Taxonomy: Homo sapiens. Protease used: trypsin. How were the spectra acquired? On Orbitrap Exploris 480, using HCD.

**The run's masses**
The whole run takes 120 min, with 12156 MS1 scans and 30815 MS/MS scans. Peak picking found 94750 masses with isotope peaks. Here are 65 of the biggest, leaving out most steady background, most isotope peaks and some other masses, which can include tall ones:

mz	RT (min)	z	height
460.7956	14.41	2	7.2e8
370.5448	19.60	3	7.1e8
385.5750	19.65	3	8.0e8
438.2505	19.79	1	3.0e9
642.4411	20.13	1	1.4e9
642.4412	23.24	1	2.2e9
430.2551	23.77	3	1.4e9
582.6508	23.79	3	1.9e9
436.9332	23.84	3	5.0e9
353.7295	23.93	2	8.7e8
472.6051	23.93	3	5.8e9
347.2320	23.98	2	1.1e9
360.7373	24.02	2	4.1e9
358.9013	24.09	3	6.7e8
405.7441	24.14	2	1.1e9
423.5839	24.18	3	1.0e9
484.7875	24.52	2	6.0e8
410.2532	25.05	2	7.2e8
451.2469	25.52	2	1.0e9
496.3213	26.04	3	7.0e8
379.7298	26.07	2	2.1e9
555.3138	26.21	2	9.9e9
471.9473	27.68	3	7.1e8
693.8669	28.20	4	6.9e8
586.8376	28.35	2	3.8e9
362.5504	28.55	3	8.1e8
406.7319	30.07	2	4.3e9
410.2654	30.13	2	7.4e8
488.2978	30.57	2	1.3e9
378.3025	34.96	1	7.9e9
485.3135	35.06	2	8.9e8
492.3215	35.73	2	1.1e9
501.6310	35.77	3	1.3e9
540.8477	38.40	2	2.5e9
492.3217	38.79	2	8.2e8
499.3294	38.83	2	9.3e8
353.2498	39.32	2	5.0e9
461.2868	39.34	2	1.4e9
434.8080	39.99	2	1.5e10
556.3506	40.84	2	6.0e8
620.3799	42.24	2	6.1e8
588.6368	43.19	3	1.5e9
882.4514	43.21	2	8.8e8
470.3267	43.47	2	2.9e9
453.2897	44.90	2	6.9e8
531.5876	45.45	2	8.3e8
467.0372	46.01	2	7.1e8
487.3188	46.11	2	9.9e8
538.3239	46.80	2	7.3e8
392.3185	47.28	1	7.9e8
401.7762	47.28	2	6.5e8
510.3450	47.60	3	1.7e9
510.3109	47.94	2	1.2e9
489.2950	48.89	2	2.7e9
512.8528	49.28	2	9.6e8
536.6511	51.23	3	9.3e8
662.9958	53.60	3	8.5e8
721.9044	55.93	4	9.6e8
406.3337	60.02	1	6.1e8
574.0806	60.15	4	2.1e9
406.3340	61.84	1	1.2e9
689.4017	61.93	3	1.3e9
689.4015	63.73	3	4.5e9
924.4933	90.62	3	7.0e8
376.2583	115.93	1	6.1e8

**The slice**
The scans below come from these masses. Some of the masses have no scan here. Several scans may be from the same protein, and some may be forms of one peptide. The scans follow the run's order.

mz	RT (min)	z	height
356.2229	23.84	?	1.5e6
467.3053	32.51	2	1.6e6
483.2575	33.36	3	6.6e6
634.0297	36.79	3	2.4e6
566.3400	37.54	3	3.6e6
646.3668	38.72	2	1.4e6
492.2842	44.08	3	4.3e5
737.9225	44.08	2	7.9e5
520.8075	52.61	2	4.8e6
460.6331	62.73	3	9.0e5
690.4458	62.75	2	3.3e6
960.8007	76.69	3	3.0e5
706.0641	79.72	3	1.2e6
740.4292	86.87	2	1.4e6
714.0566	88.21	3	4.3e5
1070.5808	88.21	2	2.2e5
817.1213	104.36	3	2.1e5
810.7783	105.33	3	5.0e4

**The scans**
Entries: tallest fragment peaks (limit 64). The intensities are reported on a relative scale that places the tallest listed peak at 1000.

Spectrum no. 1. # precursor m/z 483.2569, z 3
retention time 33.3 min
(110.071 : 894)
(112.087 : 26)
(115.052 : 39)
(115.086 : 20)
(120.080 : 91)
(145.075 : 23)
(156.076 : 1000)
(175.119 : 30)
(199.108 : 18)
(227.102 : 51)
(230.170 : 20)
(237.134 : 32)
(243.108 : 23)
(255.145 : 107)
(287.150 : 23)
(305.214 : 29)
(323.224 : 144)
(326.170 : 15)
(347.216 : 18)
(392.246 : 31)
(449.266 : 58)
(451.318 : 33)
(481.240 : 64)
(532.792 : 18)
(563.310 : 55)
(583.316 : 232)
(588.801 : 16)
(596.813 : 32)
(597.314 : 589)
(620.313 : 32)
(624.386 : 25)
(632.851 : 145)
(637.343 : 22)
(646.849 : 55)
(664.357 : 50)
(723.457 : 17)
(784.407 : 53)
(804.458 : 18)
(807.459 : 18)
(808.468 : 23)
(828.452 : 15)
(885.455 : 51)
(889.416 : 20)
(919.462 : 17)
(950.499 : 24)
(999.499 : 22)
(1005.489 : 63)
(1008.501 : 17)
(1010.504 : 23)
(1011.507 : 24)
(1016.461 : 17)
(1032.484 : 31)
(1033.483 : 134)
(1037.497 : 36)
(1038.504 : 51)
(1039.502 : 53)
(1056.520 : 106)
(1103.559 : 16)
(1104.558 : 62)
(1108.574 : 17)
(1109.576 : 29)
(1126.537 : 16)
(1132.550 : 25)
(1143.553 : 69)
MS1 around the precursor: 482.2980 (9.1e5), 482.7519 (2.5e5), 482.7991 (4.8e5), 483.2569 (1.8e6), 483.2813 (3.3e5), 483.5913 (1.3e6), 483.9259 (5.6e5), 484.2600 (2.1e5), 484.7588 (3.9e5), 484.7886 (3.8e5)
Possible sequences:
- (+304.21)-SGNTFRPEVH, probability 99%
Protein: Immunoglobulin heavy constant alpha 1 (IGHA1, P01876) (or a close relative)
Fragment assignments: y1 +H = 156.076, y2 +V = 255.145, y4 +PE = 481.240, y5 +R = 637.343, y6 +F = 784.407, y7 +T = 885.455, y8 +N = 999.499, y9 +G = 1056.520, b1 +(+304.21)-S = 392.246, b2 +G = 449.266, b3 +N = 563.310, b4 +T = 664.357, b7++ +FRP = 532.792, b8++ +E = 597.314, b9++ +V = 646.849, y2-H2O = 237.134, y5-NH3 = 620.313, y9-H2O = 1038.504, y9-NH3 = 1039.502, b6-NH3 = 950.499, b8-NH3++ = 588.801, internal PE-CO = 199.108, internal PE = 227.102, internal PEV = 326.170, imm. H = 110.071, imm. R-NH3 = 112.087, imm. F = 120.080, intact tag = 305.214

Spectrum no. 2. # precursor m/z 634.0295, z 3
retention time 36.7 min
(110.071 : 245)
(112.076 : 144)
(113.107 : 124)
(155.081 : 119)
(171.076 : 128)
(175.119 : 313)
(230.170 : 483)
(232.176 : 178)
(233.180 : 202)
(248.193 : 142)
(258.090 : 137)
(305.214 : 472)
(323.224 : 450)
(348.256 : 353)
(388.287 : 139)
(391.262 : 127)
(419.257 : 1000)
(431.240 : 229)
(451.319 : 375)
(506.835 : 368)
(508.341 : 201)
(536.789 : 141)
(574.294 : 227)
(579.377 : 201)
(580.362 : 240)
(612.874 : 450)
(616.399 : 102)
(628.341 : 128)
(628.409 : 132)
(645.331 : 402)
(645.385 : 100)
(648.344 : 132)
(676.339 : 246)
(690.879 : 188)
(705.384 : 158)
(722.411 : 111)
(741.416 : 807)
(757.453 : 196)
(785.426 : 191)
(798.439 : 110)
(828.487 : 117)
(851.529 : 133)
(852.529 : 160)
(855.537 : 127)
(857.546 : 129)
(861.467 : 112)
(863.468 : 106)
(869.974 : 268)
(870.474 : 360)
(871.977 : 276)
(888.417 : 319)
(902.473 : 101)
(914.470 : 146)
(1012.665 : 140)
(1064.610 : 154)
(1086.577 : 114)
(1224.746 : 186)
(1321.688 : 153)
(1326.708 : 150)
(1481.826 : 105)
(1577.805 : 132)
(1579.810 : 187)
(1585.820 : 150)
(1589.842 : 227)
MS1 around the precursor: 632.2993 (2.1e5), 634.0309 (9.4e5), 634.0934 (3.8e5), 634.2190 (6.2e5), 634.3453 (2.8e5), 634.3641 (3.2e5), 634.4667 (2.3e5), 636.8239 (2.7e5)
Possible sequences:
- (+304.21)-NPC(+57.02)PN(+0.98)K(+304.21)EK(+304.21), probability 98%
Protein: Integrin beta-2 (ITGB2, P05107)
Fragment assignments: y1 +K(+304.21) = 451.319, y2 +E = 580.362, y3 +K(+304.21) = 1012.665, y3++ = 506.835, y5 +PN(+0.98) = 1224.746, y5++ = 612.874, y7 +PC(+57.02) = 1481.826, y7++ = 741.416, b1 +(+304.21)-N = 419.257, b3 +PC(+57.02) = 676.339, b5 +PN(+0.98) = 888.417, a1 = 391.262, a3 = 648.344, internal PN(+0.98)K(+304.21) = 645.385, internal PC(+57.02)PN(+0.98)K(+304.21) = 902.473, intact tag = 305.214

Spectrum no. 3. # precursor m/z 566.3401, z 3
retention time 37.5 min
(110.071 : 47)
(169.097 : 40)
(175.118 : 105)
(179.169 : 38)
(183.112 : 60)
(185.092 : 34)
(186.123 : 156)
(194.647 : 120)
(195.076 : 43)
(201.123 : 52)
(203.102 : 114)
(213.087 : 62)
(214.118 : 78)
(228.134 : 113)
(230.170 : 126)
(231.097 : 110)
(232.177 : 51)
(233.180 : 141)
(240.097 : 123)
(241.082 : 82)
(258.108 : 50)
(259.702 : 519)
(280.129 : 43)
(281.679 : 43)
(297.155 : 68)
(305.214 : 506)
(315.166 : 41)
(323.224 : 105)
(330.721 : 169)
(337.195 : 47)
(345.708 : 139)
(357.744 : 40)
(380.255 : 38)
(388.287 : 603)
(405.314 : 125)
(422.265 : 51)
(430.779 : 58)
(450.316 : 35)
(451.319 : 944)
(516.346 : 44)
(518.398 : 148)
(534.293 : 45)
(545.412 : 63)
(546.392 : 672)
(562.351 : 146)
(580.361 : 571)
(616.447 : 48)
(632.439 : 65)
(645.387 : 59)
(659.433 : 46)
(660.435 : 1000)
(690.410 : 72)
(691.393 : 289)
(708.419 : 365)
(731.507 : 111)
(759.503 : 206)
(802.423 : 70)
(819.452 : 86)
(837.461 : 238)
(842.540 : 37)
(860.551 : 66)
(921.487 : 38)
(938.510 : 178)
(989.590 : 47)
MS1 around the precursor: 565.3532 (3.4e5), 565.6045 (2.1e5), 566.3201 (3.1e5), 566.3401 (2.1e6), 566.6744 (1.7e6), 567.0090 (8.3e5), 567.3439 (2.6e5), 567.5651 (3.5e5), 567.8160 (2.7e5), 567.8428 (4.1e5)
Possible sequences:
- K(+304.21)LNVTEQEK(+304.21), probability 90%
- (+304.21)-KLNVTEQEK(+304.21), probability 10%
Positional isomers that this scan does not fully resolve.
Protein: Alpha-enolase (ENO1, P06733)
Fragment assignments, taking the likeliest candidate: y1 +K(+304.21) = 451.319, y2 +E = 580.361, y3 +Q = 708.419, y4 +E = 837.461, y5 +T = 938.510, b2 +K(+304.21)L = 546.392, b3 +N = 660.435, b3++ = 330.721, b4 +V = 759.503, b4++ = 380.255, b5 +T = 860.551, b5++ = 430.779, b6 +E = 989.590, y2-H2O = 562.351, y2-H2O++ = 281.679, y3-H2O = 690.410, y3-NH3 = 691.393, y3-H2O++ = 345.708, y4-H2O = 819.452, y5-NH3 = 921.487, b5-H2O = 842.540, b5-NH3++ = 422.265, a1 = 405.314, a2 = 518.398, a3 = 632.439, a4 = 731.507, internal VT-H2O = 183.112, internal NV-CO = 186.123, internal VT = 201.123, internal TE-CO = 203.102, internal TE-H2O = 213.087, internal NV = 214.118, internal LN = 228.134, internal TE = 231.097, internal EQ-H2O = 240.097, internal EQ = 258.108, internal NVT-H2O = 297.155, internal NVT = 315.166, intact tag = 305.214

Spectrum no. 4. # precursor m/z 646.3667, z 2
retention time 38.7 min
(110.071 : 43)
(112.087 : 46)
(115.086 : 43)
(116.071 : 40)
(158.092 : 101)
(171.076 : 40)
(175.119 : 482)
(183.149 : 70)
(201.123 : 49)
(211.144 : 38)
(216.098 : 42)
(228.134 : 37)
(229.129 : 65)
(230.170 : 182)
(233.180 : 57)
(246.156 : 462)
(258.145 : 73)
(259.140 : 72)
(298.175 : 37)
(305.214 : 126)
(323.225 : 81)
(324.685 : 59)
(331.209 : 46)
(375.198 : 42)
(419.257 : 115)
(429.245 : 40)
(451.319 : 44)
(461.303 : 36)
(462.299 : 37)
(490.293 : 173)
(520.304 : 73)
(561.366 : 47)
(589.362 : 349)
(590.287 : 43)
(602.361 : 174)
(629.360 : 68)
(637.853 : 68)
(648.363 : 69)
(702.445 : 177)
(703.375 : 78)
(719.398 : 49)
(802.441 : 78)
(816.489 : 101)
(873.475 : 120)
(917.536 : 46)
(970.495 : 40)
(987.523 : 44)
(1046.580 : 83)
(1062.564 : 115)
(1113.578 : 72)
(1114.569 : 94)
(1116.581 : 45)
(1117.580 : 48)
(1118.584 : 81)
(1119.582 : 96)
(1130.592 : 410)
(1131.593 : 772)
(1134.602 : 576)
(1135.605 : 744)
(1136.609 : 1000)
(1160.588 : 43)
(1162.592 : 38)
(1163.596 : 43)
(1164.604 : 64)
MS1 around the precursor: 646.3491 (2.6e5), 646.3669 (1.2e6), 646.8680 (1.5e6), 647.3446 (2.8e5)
Possible sequences:
- (+304.21)-NAVLNTEAR, probability 99%
Protein: BOS complex subunit NCLN (NCLN, Q969V3)
Fragment assignments: y1 +R = 175.119, y2 +A = 246.156, y3 +E = 375.198, y5 +NT = 590.287, y6 +L = 703.375, y7 +V = 802.441, y8 +A = 873.475, b1 +(+304.21)-N = 419.257, b2 +A = 490.293, b3 +V = 589.362, b4 +L = 702.445, b5 +N = 816.489, b6 +T = 917.536, b7 +E = 1046.580, y1-NH3 = 158.092, y2-NH3 = 229.129, a2 = 462.299, a3 = 561.366, parent-NH3++ = 637.853, imm. R-NH3 = 112.087, intact tag = 305.214

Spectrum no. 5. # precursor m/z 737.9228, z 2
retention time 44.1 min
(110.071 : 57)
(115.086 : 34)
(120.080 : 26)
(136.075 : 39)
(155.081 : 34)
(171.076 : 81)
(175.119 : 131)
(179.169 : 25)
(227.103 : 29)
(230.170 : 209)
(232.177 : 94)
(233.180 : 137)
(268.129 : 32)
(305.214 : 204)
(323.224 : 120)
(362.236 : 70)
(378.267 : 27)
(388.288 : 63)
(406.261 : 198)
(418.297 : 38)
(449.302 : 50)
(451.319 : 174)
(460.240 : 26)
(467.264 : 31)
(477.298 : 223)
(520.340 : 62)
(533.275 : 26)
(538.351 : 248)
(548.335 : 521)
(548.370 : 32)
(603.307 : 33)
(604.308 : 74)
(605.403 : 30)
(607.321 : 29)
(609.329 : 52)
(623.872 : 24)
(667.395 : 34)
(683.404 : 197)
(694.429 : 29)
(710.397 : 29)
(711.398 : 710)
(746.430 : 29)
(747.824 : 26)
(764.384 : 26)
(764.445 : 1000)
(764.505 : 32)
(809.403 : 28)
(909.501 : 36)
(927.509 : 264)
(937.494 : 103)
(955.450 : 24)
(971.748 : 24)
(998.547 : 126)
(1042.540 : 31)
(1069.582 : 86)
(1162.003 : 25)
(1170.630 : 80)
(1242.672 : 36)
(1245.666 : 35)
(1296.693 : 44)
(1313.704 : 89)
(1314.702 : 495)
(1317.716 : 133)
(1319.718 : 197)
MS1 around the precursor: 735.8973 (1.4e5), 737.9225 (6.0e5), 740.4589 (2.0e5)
Possible sequences:
- (+304.21)-TAAYPESK(+304.21), probability 99%
Protein: Immunoglobulin heavy constant alpha 1 (IGHA1, P01876)
Fragment assignments: y1 +K(+304.21) = 451.319, y2 +S = 538.351, y3 +E = 667.395, y4 +P = 764.445, y5 +Y = 927.509, y6 +A = 998.547, y7 +A = 1069.582, b1 +(+304.21)-T = 406.261, b2 +A = 477.298, b3 +A = 548.335, b4 +Y = 711.398, b6 +PE = 937.494, y4-H2O = 746.430, y5-H2O = 909.501, a1 = 378.267, a2 = 449.302, a3 = 520.340, a4 = 683.404, internal PE = 227.103, imm. Y = 136.075, intact tag = 305.214

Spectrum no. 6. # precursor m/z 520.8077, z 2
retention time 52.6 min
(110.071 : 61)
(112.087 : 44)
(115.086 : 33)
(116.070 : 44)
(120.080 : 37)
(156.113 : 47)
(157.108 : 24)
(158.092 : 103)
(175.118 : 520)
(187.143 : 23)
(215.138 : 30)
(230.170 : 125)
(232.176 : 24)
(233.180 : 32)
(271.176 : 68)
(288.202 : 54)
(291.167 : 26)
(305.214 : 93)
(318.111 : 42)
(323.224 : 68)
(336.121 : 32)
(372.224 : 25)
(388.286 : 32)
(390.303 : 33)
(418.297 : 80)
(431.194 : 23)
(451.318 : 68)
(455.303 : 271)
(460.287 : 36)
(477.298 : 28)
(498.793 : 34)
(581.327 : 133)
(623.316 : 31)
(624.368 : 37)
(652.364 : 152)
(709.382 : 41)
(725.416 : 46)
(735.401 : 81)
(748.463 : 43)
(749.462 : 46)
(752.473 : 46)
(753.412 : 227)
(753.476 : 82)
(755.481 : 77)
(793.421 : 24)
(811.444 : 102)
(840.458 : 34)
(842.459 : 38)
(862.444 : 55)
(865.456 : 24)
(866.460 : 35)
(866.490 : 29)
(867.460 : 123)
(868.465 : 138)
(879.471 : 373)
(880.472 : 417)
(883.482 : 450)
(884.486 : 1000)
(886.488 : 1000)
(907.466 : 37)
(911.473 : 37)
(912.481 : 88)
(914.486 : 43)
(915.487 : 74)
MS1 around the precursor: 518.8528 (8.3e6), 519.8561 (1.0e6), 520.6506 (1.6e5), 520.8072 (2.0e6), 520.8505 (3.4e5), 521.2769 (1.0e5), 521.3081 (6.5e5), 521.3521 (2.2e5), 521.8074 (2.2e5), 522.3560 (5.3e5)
Possible sequences:
- (+42.01)-PVQLTTALR, probability 85%
Protein: Hyaluronan synthase 3 (HAS3, O00219)
Fragment assignments: y1 +R = 175.118, y2 +L = 288.202, y4 +TA = 460.287, b5 = 581.327, b7 +TA = 753.412, b8 +L = 866.490, y1-H2O = 157.108, y1-NH3 = 158.092, y2-NH3 = 271.176, b7-H2O = 735.401, a7 = 725.416, imm. R-NH3 = 112.087

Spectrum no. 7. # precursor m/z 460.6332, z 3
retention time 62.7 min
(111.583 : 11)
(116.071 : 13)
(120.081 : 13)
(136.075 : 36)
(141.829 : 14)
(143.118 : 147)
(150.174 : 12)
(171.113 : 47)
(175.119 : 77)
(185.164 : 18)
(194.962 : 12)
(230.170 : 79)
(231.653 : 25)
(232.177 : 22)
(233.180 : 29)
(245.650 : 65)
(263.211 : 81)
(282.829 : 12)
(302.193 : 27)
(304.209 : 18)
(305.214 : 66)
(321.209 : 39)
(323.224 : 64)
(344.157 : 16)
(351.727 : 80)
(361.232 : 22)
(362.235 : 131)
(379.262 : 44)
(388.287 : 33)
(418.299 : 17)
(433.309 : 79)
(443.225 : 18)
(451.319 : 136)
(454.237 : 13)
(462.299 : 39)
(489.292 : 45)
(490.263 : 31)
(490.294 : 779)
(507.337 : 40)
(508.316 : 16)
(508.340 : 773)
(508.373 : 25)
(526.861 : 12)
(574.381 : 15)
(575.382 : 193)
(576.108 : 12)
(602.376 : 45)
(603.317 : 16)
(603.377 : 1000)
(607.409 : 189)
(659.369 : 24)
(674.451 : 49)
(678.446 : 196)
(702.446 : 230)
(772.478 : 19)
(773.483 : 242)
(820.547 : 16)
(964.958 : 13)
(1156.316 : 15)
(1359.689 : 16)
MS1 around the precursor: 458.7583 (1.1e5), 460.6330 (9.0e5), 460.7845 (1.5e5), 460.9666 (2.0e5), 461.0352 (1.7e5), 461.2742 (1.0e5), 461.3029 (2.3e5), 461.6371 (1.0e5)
Possible sequences:
- (+304.21)-GQLVAVGK(+304.21), probability 99%
Protein: CD109 antigen (CD109, Q6YHK3)
Fragment assignments: y1 +K(+304.21) = 451.319, y2 +G = 508.340, y3 +V = 607.409, y3++ = 304.209, y4 +A = 678.446, b1 +(+304.21)-G = 362.235, b2 +Q = 490.294, b3 +L = 603.377, b4 +V = 702.446, b5 +A = 773.483, y1-H2O = 433.309, a2 = 462.299, a3 = 575.382, a4 = 674.451, internal VA-CO = 143.118, internal VA = 171.113, intact tag = 305.214

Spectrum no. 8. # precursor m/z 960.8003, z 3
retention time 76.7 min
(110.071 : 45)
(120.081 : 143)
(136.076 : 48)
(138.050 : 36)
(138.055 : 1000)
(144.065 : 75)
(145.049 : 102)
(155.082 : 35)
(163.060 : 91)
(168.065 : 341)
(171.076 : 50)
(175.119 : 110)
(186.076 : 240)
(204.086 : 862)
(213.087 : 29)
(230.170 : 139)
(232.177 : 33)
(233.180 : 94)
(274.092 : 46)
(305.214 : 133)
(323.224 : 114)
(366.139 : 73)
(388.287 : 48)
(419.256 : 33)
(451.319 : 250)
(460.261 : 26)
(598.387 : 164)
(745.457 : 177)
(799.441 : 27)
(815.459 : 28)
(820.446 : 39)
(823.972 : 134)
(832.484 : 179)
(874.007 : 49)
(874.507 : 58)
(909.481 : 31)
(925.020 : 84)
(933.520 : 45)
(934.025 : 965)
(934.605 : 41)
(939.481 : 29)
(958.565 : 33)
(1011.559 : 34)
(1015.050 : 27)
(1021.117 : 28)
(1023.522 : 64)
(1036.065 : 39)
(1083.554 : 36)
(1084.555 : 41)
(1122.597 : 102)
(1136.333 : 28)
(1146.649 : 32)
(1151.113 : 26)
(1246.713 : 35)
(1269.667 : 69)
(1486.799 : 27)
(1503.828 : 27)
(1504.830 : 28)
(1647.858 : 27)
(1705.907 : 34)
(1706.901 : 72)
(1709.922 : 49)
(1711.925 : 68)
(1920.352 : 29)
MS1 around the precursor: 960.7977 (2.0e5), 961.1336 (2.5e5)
Possible sequences:
- (+304.21)-N(+1216.42)VSTNVFFK(+304.21), probability 90%
Protein: CD109 antigen (CD109, Q6YHK3)
Fragment assignments: y1 +K(+304.21) = 451.319, y2 +F = 598.387, y3 +F = 745.457, y5 +NV = 958.565, y7 +ST = 1146.649, b1 +(+304.21)-N = 419.256, b5 = 820.446, ox HexNAc fragment = 138.055, ox HexNAc fragment = 144.065, ox HexNAc-2H2O = 168.065, ox HexNAc-H2O = 186.076, ox HexNAc = 204.086, ox HexHexNAc = 366.139, Y0++ = 832.484, Y1++ = 934.025, imm. F = 120.081, intact tag = 305.214

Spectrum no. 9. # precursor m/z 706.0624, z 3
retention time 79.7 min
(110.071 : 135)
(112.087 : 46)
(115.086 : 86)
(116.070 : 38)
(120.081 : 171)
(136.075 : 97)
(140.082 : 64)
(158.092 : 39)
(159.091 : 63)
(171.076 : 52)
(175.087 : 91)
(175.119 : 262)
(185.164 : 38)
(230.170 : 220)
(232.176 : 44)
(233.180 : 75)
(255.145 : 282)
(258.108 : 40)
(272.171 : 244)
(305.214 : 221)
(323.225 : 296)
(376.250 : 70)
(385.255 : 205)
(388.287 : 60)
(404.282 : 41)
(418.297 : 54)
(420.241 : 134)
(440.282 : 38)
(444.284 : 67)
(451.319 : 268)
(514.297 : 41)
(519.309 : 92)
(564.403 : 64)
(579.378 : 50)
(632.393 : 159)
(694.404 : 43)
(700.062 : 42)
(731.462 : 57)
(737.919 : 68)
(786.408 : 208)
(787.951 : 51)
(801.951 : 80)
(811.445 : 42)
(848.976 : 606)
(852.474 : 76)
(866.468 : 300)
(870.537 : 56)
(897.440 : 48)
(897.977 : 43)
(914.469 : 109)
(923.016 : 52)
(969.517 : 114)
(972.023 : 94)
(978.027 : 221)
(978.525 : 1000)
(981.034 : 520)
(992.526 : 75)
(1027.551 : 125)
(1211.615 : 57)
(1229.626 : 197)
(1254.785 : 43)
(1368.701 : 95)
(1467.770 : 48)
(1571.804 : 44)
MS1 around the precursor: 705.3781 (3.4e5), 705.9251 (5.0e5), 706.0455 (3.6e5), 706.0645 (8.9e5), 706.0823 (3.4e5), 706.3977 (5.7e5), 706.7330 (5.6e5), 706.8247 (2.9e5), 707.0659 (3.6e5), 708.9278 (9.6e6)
Possible sequences:
- (+304.21)-DVLVRW(+15.99)LQGSQELPR, probability 90%
Protein: Immunoglobulin heavy constant alpha 1 (IGHA1, P01876) (or a close relative)
Fragment assignments: y1 +R = 175.119, y2 +P = 272.171, y3 +L = 385.255, y4 +E = 514.297, y7 +GSQ = 786.408, y8 +Q = 914.469, y9 +L = 1027.551, y10 +W(+15.99) = 1229.626, y14++ = 848.976, b1 +(+304.21)-D = 420.241, b2 +V = 519.309, b3 +L = 632.393, b4 +V = 731.462, b5++ +R = 444.284, b9++ = 694.404, b10++ +S = 737.919, b11++ +Q = 801.951, b12++ +E = 866.468, b13++ +L = 923.016, y1-NH3 = 158.092, y2-NH3 = 255.145, y8-NH3 = 897.440, y10-H2O = 1211.615, y11-NH3 = 1368.701, y12-NH3 = 1467.770, b5-NH3 = 870.537, parent-H2O+++ = 700.062, internal QE = 258.108, imm. R-NH3 = 112.087, imm. W = 159.091, intact tag = 305.214

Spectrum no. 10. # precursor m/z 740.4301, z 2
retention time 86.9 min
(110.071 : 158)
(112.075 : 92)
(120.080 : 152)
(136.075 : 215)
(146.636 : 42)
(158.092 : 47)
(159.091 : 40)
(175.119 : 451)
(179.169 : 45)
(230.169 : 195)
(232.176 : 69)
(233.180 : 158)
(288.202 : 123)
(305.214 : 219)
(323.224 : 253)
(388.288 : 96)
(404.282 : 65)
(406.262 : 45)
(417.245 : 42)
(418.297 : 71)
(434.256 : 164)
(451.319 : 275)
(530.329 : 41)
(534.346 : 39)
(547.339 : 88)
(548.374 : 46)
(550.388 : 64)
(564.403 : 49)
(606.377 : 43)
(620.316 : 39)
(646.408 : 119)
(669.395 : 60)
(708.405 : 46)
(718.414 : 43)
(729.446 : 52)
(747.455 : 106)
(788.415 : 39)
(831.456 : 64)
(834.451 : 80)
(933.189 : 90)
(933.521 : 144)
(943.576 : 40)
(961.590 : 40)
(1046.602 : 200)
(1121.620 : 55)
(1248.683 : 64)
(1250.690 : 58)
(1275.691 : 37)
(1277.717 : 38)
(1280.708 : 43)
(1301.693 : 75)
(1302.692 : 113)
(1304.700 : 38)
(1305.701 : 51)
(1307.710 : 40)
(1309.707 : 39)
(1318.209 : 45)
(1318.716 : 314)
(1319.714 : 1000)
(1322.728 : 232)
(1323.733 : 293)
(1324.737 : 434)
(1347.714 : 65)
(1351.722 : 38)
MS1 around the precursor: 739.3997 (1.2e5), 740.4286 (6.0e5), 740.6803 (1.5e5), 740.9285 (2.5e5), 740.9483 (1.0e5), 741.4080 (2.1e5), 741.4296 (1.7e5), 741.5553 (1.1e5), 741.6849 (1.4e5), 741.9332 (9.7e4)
Possible sequences:
- (+304.21)-ELVTLTC(+57.02)LAR, probability 99%
Protein: Immunoglobulin heavy constant alpha 1 (IGHA1, P01876) (or a close relative)
Fragment assignments: y1 +R = 175.119, y5 = 620.316, y7 +TL = 834.451, y8 +V = 933.521, y9 +L = 1046.602, b1 +(+304.21)-E = 434.256, b2 +L = 547.339, b3 +V = 646.408, b4 +T = 747.455, b6 +LT = 961.590, b7 +C(+57.02) = 1121.620, y1-NH3 = 158.092, b4-H2O = 729.446, b6-H2O = 943.576, a1 = 406.262, intact tag = 305.214

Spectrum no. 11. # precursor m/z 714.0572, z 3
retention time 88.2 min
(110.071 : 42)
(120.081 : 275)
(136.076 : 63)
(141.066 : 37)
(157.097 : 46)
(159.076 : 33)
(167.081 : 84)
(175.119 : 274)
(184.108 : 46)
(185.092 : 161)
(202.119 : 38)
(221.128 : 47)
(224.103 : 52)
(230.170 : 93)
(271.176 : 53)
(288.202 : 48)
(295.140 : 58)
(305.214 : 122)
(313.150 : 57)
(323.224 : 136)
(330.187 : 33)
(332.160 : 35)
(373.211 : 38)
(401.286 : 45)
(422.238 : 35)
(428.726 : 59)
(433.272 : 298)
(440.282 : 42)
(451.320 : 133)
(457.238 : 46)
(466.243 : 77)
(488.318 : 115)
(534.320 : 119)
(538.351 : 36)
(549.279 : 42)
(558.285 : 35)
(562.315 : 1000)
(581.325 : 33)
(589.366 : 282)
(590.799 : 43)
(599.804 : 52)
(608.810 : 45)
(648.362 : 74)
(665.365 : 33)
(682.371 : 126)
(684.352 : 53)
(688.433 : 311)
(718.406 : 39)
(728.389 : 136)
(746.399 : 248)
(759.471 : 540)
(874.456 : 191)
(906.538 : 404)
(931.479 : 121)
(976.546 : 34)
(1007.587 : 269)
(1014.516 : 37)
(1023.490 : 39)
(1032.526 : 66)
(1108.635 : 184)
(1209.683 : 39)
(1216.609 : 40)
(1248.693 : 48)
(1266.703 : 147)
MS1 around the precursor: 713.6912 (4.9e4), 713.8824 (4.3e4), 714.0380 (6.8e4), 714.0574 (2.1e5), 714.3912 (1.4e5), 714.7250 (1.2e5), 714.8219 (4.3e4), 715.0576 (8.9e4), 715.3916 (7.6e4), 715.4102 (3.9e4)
Possible sequences:
- (+304.21)-QEPSQGTTTFAVTSILR, probability 99%
Protein: Immunoglobulin heavy constant alpha 1 (IGHA1, P01876)
Fragment assignments: y1 +R = 175.119, y2 +L = 288.202, y3 +I = 401.286, y4 +S = 488.318, y5 +T = 589.366, y6 +V = 688.433, y7 +A = 759.471, y8 +F = 906.538, y9 +T = 1007.587, y10 +T = 1108.635, y11 +T = 1209.683, y12 +G = 1266.703, b1 +(+304.21)-Q = 433.272, b2 +E = 562.315, b4 +PS = 746.399, b5 +Q = 874.456, b6 +G = 931.479, b7 +T = 1032.526, y2-NH3 = 271.176, y12-H2O = 1248.693, b4-H2O = 728.389, b7-H2O = 1014.516, b9-H2O = 1216.609, a2 = 534.320, a4 = 718.406, internal GT-H2O = 141.066, internal PS-CO = 157.097, internal GT = 159.076, internal PS-H2O = 167.081, internal PS = 185.092, internal PSQ-H2O = 295.140, internal PSQ = 313.150, imm. F = 120.081, intact tag = 305.214

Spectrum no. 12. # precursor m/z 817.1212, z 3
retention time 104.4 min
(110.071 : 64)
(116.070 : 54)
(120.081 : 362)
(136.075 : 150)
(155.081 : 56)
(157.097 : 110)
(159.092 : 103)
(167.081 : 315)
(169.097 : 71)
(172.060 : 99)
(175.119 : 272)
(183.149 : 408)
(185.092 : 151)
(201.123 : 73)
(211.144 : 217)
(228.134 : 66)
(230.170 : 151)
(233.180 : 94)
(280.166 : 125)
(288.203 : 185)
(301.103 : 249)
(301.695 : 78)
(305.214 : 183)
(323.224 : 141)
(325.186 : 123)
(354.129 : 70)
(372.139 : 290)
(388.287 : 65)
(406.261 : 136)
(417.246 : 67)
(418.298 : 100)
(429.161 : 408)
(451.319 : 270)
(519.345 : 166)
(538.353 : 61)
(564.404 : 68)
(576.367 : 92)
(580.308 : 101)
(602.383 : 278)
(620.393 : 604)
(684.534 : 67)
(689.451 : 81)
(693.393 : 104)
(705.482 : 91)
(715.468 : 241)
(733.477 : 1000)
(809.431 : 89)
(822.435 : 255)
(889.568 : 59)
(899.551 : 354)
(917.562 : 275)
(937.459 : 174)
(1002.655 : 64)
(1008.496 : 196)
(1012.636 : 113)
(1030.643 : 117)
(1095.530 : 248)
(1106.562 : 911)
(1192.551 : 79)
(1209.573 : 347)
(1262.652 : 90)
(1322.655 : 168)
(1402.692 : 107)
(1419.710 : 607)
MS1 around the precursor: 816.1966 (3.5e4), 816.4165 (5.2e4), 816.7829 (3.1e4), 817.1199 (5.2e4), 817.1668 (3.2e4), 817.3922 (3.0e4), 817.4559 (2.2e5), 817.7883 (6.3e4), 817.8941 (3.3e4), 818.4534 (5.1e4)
Possible sequences:
- (+304.21)-TLTLPSLPLNSADEIYELR, probability 99%
Protein: CD109 antigen (CD109, Q6YHK3)
Fragment assignments: y1 +R = 175.119, y2 +L = 288.203, y3 +E = 417.246, y4 +Y = 580.308, y5 +I = 693.393, y6 +E = 822.435, y7 +D = 937.459, y8 +A = 1008.496, y9 +S = 1095.530, y10 +N = 1209.573, y11 +L = 1322.655, y12 +P = 1419.710, b1 +(+304.21)-T = 406.261, b2 +L = 519.345, b3 +T = 620.393, b4 +L = 733.477, b6 +PS = 917.562, b7 +L = 1030.643, y10-NH3 = 1192.551, y12-NH3 = 1402.692, b3-H2O = 602.383, b4-H2O = 715.468, b6-H2O = 899.551, b7-H2O = 1012.636, a4 = 705.482, a6 = 889.568, a7 = 1002.655, internal PS-CO = 157.097, internal PS-H2O = 167.081, internal LP-CO = 183.149, internal PS = 185.092, internal SL = 201.123, internal LP = 211.144, internal LN = 228.134, internal PLN = 325.186, imm. Y = 136.075, intact tag = 305.214

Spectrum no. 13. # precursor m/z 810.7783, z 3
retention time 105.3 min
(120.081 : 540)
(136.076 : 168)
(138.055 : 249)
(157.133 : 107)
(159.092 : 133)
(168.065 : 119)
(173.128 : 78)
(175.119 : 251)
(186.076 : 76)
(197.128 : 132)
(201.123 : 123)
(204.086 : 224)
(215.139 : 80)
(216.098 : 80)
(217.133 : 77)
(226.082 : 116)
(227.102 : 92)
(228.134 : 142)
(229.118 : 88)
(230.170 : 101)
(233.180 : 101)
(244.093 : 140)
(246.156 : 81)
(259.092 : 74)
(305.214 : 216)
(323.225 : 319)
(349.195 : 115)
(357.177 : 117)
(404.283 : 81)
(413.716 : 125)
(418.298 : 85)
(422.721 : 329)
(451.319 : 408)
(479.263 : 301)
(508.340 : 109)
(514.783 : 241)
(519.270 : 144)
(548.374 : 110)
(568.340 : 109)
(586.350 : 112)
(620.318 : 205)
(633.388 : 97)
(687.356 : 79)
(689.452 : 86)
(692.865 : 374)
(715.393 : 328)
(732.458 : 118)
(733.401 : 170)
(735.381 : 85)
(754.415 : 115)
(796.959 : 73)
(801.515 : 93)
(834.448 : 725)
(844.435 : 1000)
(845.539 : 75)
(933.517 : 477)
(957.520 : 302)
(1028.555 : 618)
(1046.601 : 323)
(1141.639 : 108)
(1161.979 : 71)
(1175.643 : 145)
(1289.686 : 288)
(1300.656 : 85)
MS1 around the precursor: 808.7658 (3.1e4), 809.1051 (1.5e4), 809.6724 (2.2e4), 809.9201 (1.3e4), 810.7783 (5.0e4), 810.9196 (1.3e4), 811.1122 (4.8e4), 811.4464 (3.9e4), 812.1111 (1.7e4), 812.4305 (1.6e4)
Relative to scan 10, the neutral mass is about 950.47 Da heavier. Shared peaks include scan 10's y1, y5, y7, y8 and y9.
Possible sequences:
- (+304.21)-PPSEELALNELVTLTC(+57.02)LAR, probability 99%
Protein: Immunoglobulin heavy constant alpha 1 (IGHA1, P01876) (or a close relative)
Fragment assignments: y1 +R = 175.119, y2 +A = 246.156, y4 +C(+57.02)L = 519.270, y5 +T = 620.318, y6 +L = 733.401, y7 +T = 834.448, y8 +V = 933.517, y9 +L = 1046.601, y10 +E = 1175.643, y11 +N = 1289.686, b3 +(+304.21)-PPS = 586.350, b4 +E = 715.393, b5 +E = 844.435, b6 +L = 957.520, b7 +A = 1028.555, b8 +L = 1141.639, b3-H2O = 568.340, internal VT-CO = 173.128, internal TL-H2O = 197.128, internal VT = 201.123, internal TL = 215.139, internal NE-CO = 216.098, internal NE-H2O = 226.082, internal LN = 228.134, internal NE = 244.093, internal EE = 259.092, internal LNE = 357.177, intact tag = 305.214

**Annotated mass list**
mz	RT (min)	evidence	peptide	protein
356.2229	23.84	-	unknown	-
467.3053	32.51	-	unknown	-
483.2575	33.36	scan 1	(+304.21)-SGNTFRPEVH	IGHA1 (or a close relative)
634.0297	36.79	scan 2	(+304.21)-NPC(+57.02)PN(+0.98)K(+304.21)EK(+304.21)	ITGB2
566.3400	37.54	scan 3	K(+304.21)LNVTEQEK(+304.21) (site uncertain)	ENO1
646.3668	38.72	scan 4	(+304.21)-NAVLNTEAR	NCLN
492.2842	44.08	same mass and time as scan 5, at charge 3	(+304.21)-TAAYPESK(+304.21)	IGHA1
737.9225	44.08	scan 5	(+304.21)-TAAYPESK(+304.21)	IGHA1
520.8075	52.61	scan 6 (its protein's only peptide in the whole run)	(+42.01)-PVQLTTALR	HAS3 (rests on one peptide)
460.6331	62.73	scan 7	(+304.21)-GQLVAVGK(+304.21)	CD109
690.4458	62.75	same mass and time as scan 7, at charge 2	(+304.21)-GQLVAVGK(+304.21)	CD109
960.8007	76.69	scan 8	(+304.21)-N(+1216.42)VSTNVFFK(+304.21)	CD109
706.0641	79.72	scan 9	(+304.21)-DVLVRW(+15.99)LQGSQELPR	IGHA1 (or a close relative)
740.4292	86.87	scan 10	(+304.21)-ELVTLTC(+57.02)LAR	IGHA1 (or a close relative)
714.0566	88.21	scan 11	(+304.21)-QEPSQGTTTFAVTSILR	IGHA1
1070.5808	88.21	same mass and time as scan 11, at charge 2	(+304.21)-QEPSQGTTTFAVTSILR	IGHA1
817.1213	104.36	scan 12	(+304.21)-TLTLPSLPLNSADEIYELR	CD109
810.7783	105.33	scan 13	(+304.21)-PPSEELALNELVTLTC(+57.02)LAR	IGHA1 (or a close relative)

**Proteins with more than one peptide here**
- Scans 1, 5, 9, 10, 11 and 13: 6 peptides of Immunoglobulin heavy constant alpha 1 (IGHA1, P01876). These scans cover residues 205-212, 222-231, 235-253, 259-273 and 283-299 of its 398 residues. 4 of the peptides could also come from a close relative.
- Scans 7, 8 and 12: 3 peptides of CD109 antigen (CD109, Q6YHK3). These scans cover residues 87-105, 337-345 and 504-511 of its 1445 residues.